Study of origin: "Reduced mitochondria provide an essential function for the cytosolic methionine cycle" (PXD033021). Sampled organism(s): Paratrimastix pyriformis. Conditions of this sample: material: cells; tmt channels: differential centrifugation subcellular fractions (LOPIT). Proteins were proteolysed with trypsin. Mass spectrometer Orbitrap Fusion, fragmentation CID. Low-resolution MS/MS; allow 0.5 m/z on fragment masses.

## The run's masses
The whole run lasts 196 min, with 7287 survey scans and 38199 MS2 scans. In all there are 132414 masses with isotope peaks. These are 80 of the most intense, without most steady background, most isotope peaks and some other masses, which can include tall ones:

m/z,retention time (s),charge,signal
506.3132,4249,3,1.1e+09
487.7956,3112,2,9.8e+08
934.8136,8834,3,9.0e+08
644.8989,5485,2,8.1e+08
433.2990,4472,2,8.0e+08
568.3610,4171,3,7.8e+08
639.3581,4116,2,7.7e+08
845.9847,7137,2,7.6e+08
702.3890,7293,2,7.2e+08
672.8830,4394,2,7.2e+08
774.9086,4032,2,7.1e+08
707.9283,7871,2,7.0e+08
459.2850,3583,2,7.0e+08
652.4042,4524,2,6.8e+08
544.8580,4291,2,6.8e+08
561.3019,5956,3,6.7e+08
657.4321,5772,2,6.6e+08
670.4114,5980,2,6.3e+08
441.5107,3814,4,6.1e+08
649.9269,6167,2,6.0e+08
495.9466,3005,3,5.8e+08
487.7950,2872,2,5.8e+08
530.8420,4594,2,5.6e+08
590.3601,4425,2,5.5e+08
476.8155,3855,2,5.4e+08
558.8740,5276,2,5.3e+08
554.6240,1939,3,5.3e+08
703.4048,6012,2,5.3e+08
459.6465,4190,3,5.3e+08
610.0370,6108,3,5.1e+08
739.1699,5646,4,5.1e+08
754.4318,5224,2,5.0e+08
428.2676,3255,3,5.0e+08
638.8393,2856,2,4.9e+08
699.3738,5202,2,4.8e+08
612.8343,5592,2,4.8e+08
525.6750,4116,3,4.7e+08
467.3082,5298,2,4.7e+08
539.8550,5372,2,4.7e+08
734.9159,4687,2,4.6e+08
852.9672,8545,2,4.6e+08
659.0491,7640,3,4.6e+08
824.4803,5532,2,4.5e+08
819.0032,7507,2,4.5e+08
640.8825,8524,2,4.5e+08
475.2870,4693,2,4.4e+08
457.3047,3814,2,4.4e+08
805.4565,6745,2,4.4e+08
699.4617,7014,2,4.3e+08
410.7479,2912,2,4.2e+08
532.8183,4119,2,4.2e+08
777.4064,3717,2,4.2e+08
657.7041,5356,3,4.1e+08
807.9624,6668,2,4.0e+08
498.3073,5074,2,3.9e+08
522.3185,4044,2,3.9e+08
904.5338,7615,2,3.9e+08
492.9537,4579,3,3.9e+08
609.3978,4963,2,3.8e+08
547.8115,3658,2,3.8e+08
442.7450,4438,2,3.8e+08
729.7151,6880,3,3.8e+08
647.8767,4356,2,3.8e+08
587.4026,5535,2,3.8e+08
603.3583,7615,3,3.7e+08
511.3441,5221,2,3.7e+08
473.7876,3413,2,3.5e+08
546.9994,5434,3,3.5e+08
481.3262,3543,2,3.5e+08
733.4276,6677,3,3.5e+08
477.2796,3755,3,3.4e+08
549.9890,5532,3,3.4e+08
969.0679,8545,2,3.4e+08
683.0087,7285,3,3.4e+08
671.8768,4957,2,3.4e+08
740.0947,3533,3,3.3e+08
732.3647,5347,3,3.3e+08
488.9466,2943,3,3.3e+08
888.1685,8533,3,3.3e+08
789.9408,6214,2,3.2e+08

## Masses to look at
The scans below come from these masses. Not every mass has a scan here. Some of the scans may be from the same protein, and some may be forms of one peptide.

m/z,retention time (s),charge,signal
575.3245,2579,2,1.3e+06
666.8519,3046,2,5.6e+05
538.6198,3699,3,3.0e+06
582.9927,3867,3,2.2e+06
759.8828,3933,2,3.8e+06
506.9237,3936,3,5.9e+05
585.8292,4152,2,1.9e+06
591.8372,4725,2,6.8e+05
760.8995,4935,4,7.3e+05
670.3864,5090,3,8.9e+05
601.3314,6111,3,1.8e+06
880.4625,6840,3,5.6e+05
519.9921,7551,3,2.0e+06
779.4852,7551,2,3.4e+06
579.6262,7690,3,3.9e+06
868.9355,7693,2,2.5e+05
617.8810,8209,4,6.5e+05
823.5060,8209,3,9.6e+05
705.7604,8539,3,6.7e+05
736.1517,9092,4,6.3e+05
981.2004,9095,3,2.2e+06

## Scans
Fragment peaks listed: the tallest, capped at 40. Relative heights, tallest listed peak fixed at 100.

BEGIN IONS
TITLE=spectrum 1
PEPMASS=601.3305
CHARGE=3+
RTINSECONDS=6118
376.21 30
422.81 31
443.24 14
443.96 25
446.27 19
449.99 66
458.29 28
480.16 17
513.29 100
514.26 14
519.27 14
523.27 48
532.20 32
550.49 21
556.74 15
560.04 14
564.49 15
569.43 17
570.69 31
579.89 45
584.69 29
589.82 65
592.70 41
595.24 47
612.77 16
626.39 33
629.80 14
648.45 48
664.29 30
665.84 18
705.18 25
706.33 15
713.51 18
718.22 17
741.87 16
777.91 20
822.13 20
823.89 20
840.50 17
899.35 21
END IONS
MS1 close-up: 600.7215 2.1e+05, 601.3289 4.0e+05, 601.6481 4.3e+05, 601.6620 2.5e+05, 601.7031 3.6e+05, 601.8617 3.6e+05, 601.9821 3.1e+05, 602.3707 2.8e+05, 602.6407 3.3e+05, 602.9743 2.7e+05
Top candidate: (tmt)-DAEC(cam)WATLIHK(tmt)
Posterior probability: 95%
Not ruled out: nothing close
Fragment assignments: 376.21 -> y1 | 513.29 -> y2 | 626.39 -> y3 | 840.50 -> y5 | 629.80 -> y8^2 | 705.18 -> b4 | 446.27 -> b5^2 | 532.20 -> b7^2 | 523.27 -> b7-18^2 | 579.89 -> b8-18^2 | 595.24 -> p-18^3 | 514.26 -> y2 isotope | 706.33 -> b4 isotope

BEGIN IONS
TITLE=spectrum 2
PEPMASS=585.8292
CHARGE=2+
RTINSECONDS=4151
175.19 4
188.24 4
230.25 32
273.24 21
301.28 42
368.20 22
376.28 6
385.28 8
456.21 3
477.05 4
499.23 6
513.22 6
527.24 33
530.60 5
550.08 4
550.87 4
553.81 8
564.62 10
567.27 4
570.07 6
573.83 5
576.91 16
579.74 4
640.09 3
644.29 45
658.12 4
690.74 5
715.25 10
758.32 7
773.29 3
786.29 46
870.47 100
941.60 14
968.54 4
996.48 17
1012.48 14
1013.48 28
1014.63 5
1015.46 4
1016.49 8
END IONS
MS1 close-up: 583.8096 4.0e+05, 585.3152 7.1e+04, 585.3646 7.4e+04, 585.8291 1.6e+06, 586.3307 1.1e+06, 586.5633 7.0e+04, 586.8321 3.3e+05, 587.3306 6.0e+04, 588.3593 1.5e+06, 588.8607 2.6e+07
Top candidate: (tmt)-APEMGAPLR
Posterior probability: 99%
Not ruled out: nothing close
Fragment assignments: 175.19 -> y1 | 385.28 -> y3 | 456.21 -> y4 | 513.22 -> y5 | 644.29 -> y6 | 773.29 -> y7 | 870.47 -> y8 | 301.28 -> b1 | 527.24 -> b3 | 658.12 -> b4 | 715.25 -> b5 | 786.29 -> b6 | 996.48 -> b8 | 368.20 -> y3-17 | 273.24 -> a1 | 499.23 -> a3 | 758.32 -> a6 | 968.54 -> a8 | 576.91 -> p-18^2

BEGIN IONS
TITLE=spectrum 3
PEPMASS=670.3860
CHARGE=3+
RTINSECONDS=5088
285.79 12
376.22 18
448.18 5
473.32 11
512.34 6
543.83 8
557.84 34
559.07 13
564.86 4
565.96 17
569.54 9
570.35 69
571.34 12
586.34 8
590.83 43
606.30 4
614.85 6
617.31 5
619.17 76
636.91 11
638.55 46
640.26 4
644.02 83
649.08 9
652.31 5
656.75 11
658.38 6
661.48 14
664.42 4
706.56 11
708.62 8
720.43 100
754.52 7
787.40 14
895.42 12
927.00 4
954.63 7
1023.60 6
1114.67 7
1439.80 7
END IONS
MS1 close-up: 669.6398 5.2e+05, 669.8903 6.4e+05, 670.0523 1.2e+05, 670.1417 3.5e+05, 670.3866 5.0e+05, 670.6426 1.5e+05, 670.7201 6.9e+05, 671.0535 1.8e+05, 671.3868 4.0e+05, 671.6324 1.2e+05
Top candidate: (tmt)-RPLGAMVC(cam)PEVPPK(tmt)
Posterior probability: 90%
Not ruled out: nothing close
Fragment assignments: 376.22 -> y1 | 473.32 -> y2 | 570.35 -> y3 | 285.79 -> y3^2 | 895.42 -> y6 | 448.18 -> y6^2 | 954.63 -> b7 | 1114.67 -> b8 | 557.84 -> b8^2 | 606.30 -> b9^2 | 1439.80 -> b11 | 720.43 -> b11^2 | 652.31 -> y4-17 | 706.56 -> b5-18 | 664.42 -> p-18^3 | 571.34 -> y3 isotope

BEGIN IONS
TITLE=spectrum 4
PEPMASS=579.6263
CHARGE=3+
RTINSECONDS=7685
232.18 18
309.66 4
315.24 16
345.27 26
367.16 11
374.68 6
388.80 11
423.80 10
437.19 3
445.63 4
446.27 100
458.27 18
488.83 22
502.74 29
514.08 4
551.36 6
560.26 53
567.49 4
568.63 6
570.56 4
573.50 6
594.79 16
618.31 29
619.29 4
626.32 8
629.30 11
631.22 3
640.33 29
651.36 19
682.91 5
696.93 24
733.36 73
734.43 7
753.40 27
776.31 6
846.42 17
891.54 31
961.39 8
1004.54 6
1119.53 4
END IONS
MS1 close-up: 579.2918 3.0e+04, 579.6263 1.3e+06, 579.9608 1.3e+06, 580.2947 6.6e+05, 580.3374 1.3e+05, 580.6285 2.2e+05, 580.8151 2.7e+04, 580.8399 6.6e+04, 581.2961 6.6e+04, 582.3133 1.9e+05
Top candidate: (tmt)-HFDFDIDC(cam)ILGR
Posterior probability: 99%
Not ruled out: nothing close
Fragment assignments: 232.18 -> y2 | 345.27 -> y3 | 458.27 -> y4 | 618.31 -> y5 | 309.66 -> y5^2 | 733.36 -> y6 | 846.42 -> y7 | 423.80 -> y7^2 | 961.39 -> y8 | 629.30 -> b3 | 315.24 -> b3^2 | 776.31 -> b4 | 388.80 -> b4^2 | 891.54 -> b5 | 446.27 -> b5^2 | 1004.54 -> b6 | 502.74 -> b6^2 | 1119.53 -> b7 | 560.26 -> b7^2 | 640.33 -> b8^2 | 696.93 -> b9^2 | 753.40 -> b10^2 | 551.36 -> b7-18^2 | 631.22 -> b8-18^2 | 367.16 -> b1 or y6^2 | 619.29 -> y5 isotope | 734.43 -> y6 isotope

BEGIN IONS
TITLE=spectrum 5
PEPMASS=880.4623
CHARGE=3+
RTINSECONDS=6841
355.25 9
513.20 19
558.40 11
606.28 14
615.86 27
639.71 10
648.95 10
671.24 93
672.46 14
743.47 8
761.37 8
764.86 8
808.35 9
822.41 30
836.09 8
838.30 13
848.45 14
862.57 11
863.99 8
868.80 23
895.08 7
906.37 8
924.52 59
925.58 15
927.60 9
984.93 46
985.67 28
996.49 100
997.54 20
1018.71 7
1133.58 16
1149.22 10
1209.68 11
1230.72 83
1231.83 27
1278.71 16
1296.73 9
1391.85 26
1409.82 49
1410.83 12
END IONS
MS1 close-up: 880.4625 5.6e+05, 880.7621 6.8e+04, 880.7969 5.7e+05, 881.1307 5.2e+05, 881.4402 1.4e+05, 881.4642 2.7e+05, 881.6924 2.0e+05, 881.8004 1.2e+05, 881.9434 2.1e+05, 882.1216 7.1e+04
Top candidate: (tmt)-LTETSYPGMSIPHPLDPTAVGAR
Posterior probability: 90%
Not ruled out: nothing close
Fragment assignments: 671.24 -> y7 | 996.49 -> y10 | 1133.58 -> y11 | 1230.72 -> y12 | 615.86 -> y12^2 | 1149.22 -> y22^2 | 761.37 -> b5 | 924.52 -> b6 | 1209.68 -> b9 | 1296.73 -> b10 | 648.95 -> b10^2 | 1409.82 -> b11 | 822.41 -> b13^2 | 927.60 -> b15^2 | 984.93 -> b16^2 | 558.40 -> y11-18^2 | 743.47 -> b5-18 | 906.37 -> b6-18 | 1278.71 -> b10-18 | 925.58 -> b6 isotope | 997.54 -> y10 isotope | 1231.83 -> y12 isotope | 1410.83 -> b11 isotope

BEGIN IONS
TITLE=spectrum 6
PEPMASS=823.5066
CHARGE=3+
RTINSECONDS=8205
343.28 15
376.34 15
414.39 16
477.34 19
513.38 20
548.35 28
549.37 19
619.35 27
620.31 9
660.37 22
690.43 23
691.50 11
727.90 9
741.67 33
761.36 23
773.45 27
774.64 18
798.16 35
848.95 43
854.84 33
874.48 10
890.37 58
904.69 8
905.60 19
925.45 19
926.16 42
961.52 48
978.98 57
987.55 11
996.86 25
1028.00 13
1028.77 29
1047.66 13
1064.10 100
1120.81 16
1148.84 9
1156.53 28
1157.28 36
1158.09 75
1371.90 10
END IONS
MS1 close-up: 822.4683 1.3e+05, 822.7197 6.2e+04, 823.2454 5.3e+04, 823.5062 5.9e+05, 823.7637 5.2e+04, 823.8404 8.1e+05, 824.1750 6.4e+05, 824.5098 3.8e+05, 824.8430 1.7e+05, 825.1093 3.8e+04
Top candidate: (tmt)-IAVFLPARPASEIIAAAATK(tmt)
Posterior probability: 99%
Not ruled out: nothing close
Fragment assignments: 376.34 -> y1 | 477.34 -> y2 | 548.35 -> y3 | 619.35 -> y4 | 690.43 -> y5 | 761.36 -> y6 | 874.48 -> y7 | 987.55 -> y8 | 1371.90 -> y12 | 848.95 -> y15^2 | 978.98 -> y17^2 | 1028.00 -> y18^2 | 1064.10 -> y19^2 | 343.28 -> b1 | 414.39 -> b2 | 513.38 -> b3 | 660.37 -> b4 | 773.45 -> b5 | 741.67 -> b12^2 | 798.16 -> b13^2 | 854.84 -> b14^2 | 890.37 -> b15^2 | 925.45 -> b16^2 | 961.52 -> b17^2 | 996.86 -> b18^2 | 620.31 -> y4 isotope | 691.50 -> y5 isotope | 774.64 -> b5 isotope

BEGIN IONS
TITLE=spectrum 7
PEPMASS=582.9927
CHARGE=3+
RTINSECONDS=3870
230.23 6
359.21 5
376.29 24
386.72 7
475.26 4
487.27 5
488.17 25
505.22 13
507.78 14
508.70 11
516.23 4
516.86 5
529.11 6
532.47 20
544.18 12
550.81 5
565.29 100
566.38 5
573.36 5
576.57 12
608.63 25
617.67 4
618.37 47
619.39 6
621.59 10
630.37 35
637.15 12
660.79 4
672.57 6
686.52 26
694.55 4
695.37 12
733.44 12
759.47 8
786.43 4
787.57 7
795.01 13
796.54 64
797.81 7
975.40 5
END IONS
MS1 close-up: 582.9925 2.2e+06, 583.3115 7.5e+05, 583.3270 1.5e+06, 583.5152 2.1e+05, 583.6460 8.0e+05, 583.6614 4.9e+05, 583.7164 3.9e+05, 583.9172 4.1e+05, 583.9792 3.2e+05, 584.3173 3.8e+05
Top candidate: (tmt)-EEERLLENQ(deam)K(tmt)
Posterior probability: 90%
Not ruled out: nothing close
Fragment assignments: 376.29 -> y1 | 505.22 -> y2 | 630.37 -> y8^2 | 695.37 -> y9^2 | 565.29 -> b7^2 | 686.52 -> b9^2 | 487.27 -> y2-18 | 621.59 -> b8^2 or y8-18^2

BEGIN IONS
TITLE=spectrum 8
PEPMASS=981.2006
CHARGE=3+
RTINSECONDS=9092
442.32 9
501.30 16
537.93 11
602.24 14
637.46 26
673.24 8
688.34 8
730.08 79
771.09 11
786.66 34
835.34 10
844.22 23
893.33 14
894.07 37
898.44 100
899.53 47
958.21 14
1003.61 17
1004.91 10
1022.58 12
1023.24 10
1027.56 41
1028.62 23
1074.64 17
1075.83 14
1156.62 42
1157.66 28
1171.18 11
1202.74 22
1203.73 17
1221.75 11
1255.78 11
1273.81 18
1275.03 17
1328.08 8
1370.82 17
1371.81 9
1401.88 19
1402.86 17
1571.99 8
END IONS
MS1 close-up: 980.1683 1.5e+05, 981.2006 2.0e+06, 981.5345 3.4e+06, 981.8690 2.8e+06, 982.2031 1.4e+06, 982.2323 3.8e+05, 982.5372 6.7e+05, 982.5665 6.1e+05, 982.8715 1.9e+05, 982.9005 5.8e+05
Top candidate: (tmt)-LVFVDSLAQAQGLDVEEPQATGGVLR
Posterior probability: 99%
Not ruled out: nothing close
Fragment assignments: 501.30 -> y5 | 602.24 -> y6 | 898.44 -> y9 | 1027.56 -> y10 | 1156.62 -> y11 | 1370.82 -> y13 | 771.09 -> y15^2 | 442.32 -> b2 | 688.34 -> b4 | 1003.61 -> b7 | 1074.64 -> b8 | 537.93 -> b8^2 | 1202.74 -> b9 | 1273.81 -> b10 | 637.46 -> b10^2 | 1401.88 -> b11 | 730.08 -> b12^2 | 1571.99 -> b13 | 786.66 -> b13^2 | 844.22 -> b14^2 | 893.33 -> b15^2 | 958.21 -> b16^2 | 1022.58 -> b17^2 | 1328.08 -> b24^2 | 1255.78 -> b10-18 or y12 | 899.53 -> y9 isotope | 1028.62 -> y10 isotope | 1075.83 -> b8 isotope | 1157.66 -> y11 isotope | 1203.73 -> b9 isotope | 1371.81 -> y13 isotope | 1402.86 -> b11 isotope

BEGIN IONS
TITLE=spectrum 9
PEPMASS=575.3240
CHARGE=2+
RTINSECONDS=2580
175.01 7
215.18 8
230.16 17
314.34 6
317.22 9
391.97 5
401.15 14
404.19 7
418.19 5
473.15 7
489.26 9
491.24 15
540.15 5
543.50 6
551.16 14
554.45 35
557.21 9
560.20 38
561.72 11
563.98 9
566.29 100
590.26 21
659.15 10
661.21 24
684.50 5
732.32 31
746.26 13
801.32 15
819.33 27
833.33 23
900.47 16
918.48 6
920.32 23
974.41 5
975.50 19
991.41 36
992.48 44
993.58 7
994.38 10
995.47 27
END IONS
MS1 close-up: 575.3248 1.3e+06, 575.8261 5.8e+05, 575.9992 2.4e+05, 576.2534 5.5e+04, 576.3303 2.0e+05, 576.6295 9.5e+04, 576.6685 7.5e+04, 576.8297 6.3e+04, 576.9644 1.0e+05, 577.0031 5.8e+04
Top candidate: (tmt)-SSSVAASVGR
Posterior probability: 99%
Not ruled out: nothing close
Fragment assignments: 175.01 -> y1 | 418.19 -> y4 | 489.26 -> y5 | 560.20 -> y6 | 659.15 -> y7 | 746.26 -> y8 | 833.33 -> y9 | 317.22 -> b1 | 404.19 -> b2 | 491.24 -> b3 | 590.26 -> b4 | 661.21 -> b5 | 732.32 -> b6 | 819.33 -> b7 | 918.48 -> b8 | 975.50 -> b9 | 215.18 -> y2-17 | 401.15 -> y4-17 | 473.15 -> b3-18 | 801.32 -> b7-18 | 900.47 -> b8-18 | 566.29 -> p-18^2

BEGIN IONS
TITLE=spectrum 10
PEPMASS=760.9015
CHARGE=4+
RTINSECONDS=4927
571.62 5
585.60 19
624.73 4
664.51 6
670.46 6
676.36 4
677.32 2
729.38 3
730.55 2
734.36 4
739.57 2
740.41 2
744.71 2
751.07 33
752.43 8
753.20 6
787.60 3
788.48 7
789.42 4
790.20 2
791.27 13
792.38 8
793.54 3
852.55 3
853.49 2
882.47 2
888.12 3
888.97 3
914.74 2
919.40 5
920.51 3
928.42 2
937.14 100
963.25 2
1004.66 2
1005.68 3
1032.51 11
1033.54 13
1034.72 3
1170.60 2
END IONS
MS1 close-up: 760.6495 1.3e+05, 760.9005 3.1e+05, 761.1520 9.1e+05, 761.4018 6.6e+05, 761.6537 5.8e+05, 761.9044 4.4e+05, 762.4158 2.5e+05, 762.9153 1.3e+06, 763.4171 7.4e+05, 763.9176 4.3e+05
Top candidate: (tmt)-AIFDDAGLHPAEAPQPTPQRPTGATPR
Posterior probability: 90%
Not ruled out: nothing close
Fragment assignments: 752.43 -> y14^2 | 852.55 -> y16^2 | 888.12 -> y17^2 | 751.07 -> y22^3 | 676.36 -> b4 | 791.27 -> b5 | 919.40 -> b7 | 1032.51 -> b8 | 585.60 -> b9^2 | 677.32 -> b4 isotope | 792.38 -> b5 isotope | 920.51 -> b7 isotope

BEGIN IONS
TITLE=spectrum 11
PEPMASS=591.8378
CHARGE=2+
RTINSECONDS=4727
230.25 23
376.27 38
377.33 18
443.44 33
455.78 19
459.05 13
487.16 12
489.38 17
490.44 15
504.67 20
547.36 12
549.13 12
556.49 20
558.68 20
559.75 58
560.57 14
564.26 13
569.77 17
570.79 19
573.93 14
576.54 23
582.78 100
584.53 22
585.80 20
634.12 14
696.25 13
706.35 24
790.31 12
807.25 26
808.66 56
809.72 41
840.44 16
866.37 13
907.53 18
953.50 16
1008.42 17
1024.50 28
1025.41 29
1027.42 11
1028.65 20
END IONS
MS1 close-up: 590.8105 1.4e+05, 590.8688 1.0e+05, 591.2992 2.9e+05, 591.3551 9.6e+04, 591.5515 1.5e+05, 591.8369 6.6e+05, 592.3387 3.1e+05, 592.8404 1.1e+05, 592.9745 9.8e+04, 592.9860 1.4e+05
Top candidate: (tmt)-SGLFSSVTR
Posterior probability: 99%
Not ruled out: nothing close
Fragment assignments: 696.25 -> y6 | 866.37 -> y8 | 487.16 -> b3 | 808.66 -> b6 | 907.53 -> b7 | 582.78 -> p-18^2

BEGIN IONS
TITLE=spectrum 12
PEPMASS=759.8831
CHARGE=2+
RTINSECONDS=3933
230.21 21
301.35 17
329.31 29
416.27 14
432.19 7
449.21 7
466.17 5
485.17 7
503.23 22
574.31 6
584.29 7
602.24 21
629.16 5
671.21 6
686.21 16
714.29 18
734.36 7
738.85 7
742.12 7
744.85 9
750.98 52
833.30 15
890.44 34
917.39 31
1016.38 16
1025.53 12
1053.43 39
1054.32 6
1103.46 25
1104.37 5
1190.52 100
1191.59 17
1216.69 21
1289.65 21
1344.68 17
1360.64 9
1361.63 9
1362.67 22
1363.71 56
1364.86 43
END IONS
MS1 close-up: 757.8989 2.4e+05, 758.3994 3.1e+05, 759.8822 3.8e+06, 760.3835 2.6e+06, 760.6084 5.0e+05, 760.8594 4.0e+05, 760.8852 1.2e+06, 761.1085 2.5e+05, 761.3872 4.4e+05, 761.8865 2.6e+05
Top candidate: (tmt)-VSSVC(cam)AGYYQR
Posterior probability: 99%
Not ruled out: nothing close
Fragment assignments: 466.17 -> y3 | 629.16 -> y4 | 686.21 -> y5 | 917.39 -> y7 | 1016.38 -> y8 | 1103.46 -> y9 | 1190.52 -> y10 | 329.31 -> b1 | 416.27 -> b2 | 503.23 -> b3 | 602.24 -> b4 | 833.30 -> b6 | 890.44 -> b7 | 1053.43 -> b8 | 1216.69 -> b9 | 1344.68 -> b10 | 449.21 -> y3-17 | 485.17 -> b3-18 | 584.29 -> b4-18 | 301.35 -> a1 | 574.31 -> a4 | 734.36 -> a5 | 1025.53 -> a8 | 750.98 -> p-18^2 | 1054.32 -> b8 isotope | 1104.37 -> y9 isotope | 1191.59 -> y10 isotope

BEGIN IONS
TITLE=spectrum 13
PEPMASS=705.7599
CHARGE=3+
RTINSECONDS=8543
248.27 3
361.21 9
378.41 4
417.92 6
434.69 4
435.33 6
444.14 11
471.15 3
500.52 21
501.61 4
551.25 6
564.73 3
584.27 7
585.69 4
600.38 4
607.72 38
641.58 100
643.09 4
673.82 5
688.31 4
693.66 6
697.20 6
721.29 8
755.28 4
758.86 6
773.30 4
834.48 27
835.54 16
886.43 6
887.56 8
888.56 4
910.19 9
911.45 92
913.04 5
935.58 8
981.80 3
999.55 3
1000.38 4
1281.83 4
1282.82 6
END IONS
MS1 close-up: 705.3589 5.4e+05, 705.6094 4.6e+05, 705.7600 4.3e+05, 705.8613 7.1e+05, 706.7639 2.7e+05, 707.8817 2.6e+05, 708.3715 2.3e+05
Top candidate: (tmt)-LGALHLPPVFQLPLSQR
Posterior probability: 65%
Not ruled out: nothing close
Fragment assignments: 600.38 -> y5 | 1281.83 -> y11 | 641.58 -> y11^2 | 471.15 -> b3 | 721.29 -> b5 | 361.21 -> b5^2 | 834.48 -> b6 | 417.92 -> b6^2 | 835.54 -> b6 isotope

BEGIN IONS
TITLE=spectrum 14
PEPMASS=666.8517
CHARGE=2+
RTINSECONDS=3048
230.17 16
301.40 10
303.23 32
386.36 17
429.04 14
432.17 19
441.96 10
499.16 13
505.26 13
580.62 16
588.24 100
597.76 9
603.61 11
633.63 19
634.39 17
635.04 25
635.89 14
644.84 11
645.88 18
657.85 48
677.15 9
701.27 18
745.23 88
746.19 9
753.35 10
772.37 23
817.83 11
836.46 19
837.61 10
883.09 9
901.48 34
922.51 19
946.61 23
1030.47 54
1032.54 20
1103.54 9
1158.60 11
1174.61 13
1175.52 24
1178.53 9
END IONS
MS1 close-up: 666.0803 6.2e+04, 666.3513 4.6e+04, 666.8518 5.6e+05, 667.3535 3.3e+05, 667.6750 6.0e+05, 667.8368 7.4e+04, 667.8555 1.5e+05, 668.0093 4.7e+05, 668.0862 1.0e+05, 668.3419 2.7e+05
Top candidate: (tmt)-ATADLAEEQR
Posterior probability: 99%
Not ruled out: nothing close
Fragment assignments: 303.23 -> y2 | 432.17 -> y3 | 745.23 -> y6 | 1032.54 -> y9 | 588.24 -> b4 | 701.27 -> b5 | 772.37 -> b6 | 901.48 -> b7 | 1030.47 -> b8 | 1158.60 -> b9 | 657.85 -> p-18^2 | 746.19 -> y6 isotope

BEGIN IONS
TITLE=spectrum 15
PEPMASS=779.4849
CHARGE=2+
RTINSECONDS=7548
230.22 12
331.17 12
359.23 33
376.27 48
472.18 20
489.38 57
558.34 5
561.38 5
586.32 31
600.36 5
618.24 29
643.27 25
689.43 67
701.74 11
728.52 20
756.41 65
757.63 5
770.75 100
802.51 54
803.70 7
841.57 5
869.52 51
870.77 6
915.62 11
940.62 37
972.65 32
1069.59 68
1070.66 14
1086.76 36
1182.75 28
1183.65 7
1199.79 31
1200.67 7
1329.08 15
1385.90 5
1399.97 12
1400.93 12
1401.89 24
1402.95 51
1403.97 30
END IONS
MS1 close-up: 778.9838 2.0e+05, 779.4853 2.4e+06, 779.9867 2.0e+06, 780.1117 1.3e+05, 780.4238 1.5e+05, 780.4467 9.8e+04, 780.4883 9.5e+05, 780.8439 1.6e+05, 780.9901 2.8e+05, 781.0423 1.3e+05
Top candidate: (tmt)-ELNGLLAEIK(tmt)
Posterior probability: 99%
Not ruled out: nothing close
Fragment assignments: 376.27 -> y1 | 489.38 -> y2 | 618.24 -> y3 | 689.43 -> y4 | 802.51 -> y5 | 915.62 -> y6 | 972.65 -> y7 | 1086.76 -> y8 | 1199.79 -> y9 | 359.23 -> b1 | 472.18 -> b2 | 586.32 -> b3 | 643.27 -> b4 | 756.41 -> b5 | 869.52 -> b6 | 940.62 -> b7 | 1069.59 -> b8 | 331.17 -> a1 | 558.34 -> a3 | 728.52 -> a5 | 841.57 -> a6 | 1182.75 -> b9 or y9-17 | 770.75 -> p-18^2 | 803.70 -> y5 isotope | 1070.66 -> b8 isotope | 1200.67 -> y9 isotope

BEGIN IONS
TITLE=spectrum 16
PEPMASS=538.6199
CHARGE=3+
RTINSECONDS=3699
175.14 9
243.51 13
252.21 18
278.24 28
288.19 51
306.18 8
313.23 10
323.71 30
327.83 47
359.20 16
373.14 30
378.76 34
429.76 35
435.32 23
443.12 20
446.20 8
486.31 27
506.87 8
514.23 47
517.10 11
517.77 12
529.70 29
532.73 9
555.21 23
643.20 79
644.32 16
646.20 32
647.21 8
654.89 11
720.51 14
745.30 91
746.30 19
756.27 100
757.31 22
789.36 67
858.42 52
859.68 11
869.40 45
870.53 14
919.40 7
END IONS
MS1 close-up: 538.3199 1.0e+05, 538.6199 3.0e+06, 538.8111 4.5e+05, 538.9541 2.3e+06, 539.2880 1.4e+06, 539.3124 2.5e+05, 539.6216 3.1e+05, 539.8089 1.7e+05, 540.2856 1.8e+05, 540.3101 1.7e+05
Top candidate: (tmt)-QQC(cam)VIIEAHMR
Posterior probability: 99%
Not ruled out: nothing close
Fragment assignments: 175.14 -> y1 | 306.18 -> y2 | 443.12 -> y3 | 514.23 -> y4 | 643.20 -> y5 | 756.27 -> y6 | 378.76 -> y6^2 | 869.40 -> y7 | 435.32 -> y7^2 | 646.20 -> b3 | 745.30 -> b4 | 858.42 -> b5 | 429.76 -> b5^2 | 654.89 -> b9^2 | 720.51 -> b10^2 | 313.23 -> y5-18^2 | 323.71 -> y8^3 or b3^2 | 486.31 -> b6^2 or b2 | 532.73 -> p-18^3 | 644.32 -> y5 isotope | 647.21 -> b3 isotope | 746.30 -> b4 isotope | 757.31 -> y6 isotope | 870.53 -> y7 isotope

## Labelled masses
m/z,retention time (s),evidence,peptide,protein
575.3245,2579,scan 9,(tmt)-SSSVAASVGR,Uncharacterized protein (A0ABQ8UPH4)
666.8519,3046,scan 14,(tmt)-ATADLAEEQR,Neurofilament triplet l (A0ABQ8UR48)
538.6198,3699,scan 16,(tmt)-QQC(cam)VIIEAHMR,Neurofilament triplet l (A0ABQ8UR48)
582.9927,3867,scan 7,(tmt)-EEERLLENQ(deam)K(tmt),Neurofilament triplet l (A0ABQ8UR48)
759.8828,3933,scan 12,(tmt)-VSSVC(cam)AGYYQR,Exosome complex exonuclease RRP4 (A0ABQ8UGW2)
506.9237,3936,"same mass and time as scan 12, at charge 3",(tmt)-VSSVC(cam)AGYYQR,Exosome complex exonuclease RRP4 (A0ABQ8UGW2)
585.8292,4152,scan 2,(tmt)-APEMGAPLR,Uncharacterized protein (A0ABQ8UVN8)
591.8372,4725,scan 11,(tmt)-SGLFSSVTR,Uncharacterized protein (A0ABQ8UPH4)
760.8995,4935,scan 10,(tmt)-AIFDDAGLHPAEAPQPTPQRPTGATPR,Exosome complex exonuclease RRP4 (A0ABQ8UGW2)
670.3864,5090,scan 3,(tmt)-RPLGAMVC(cam)PEVPPK(tmt),VWFA domain-containing protein (A0ABQ8UMG1)
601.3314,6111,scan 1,(tmt)-DAEC(cam)WATLIHK(tmt),Phosphatidylinositol 3-kinase 1 (A0ABQ8UWS0)
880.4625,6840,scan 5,(tmt)-LTETSYPGMSIPHPLDPTAVGAR,Uncharacterized protein (A0ABQ8UVN8)
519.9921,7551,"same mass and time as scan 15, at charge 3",(tmt)-ELNGLLAEIK(tmt),VWFA domain-containing protein (A0ABQ8UMG1)
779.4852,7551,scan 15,(tmt)-ELNGLLAEIK(tmt),VWFA domain-containing protein (A0ABQ8UMG1)
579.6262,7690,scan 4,(tmt)-HFDFDIDC(cam)ILGR,Exosome complex exonuclease RRP4 (A0ABQ8UGW2)
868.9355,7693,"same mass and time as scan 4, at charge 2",(tmt)-HFDFDIDC(cam)ILGR,Exosome complex exonuclease RRP4 (A0ABQ8UGW2)
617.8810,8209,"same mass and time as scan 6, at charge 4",(tmt)-IAVFLPARPASEIIAAAATK(tmt),VWFA domain-containing protein (A0ABQ8UMG1)
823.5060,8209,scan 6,(tmt)-IAVFLPARPASEIIAAAATK(tmt),VWFA domain-containing protein (A0ABQ8UMG1)
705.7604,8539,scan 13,(tmt)-LGALHLPPVFQLPLSQR (uncertain),"Phosphatidylinositol 3-kinase 1 (A0ABQ8UWS0), if the peptide is right"
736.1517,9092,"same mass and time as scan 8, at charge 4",(tmt)-LVFVDSLAQAQGLDVEEPQATGGVLR,VWFA domain-containing protein (A0ABQ8UMG1)
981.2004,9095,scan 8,(tmt)-LVFVDSLAQAQGLDVEEPQATGGVLR,VWFA domain-containing protein (A0ABQ8UMG1)

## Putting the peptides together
- Scans 2 and 5: 2 peptides of Uncharacterized protein (PAPYR_177, A0ABQ8UVN8). These scans cover residues 249-271 and 292-300 of its 313 residues.
- Scans 3, 6, 8 and 15: 4 peptides of VWFA domain-containing protein (PAPYR_6482, A0ABQ8UMG1). These scans cover residues 24-43, 242-281 and 369-378 of its 656 residues.
- Scans 4, 10 and 12: 3 peptides of Exosome complex exonuclease RRP4 (PAPYR_5667, A0ABQ8UGW2). These scans cover residues 33-43, 167-178 and 249-275 of its 295 residues.
- Scans 7, 14 and 16: 3 peptides of Neurofilament triplet l (PAPYR_1711, A0ABQ8UR48). These scans cover residues 445-454, 596-605 and 1594-1604 of its 1619 residues.
- Scans 9 and 11: 2 peptides of Uncharacterized protein (PAPYR_4018, A0ABQ8UPH4). These scans cover residues 813-822 and 1501-1509 of its 2268 residues.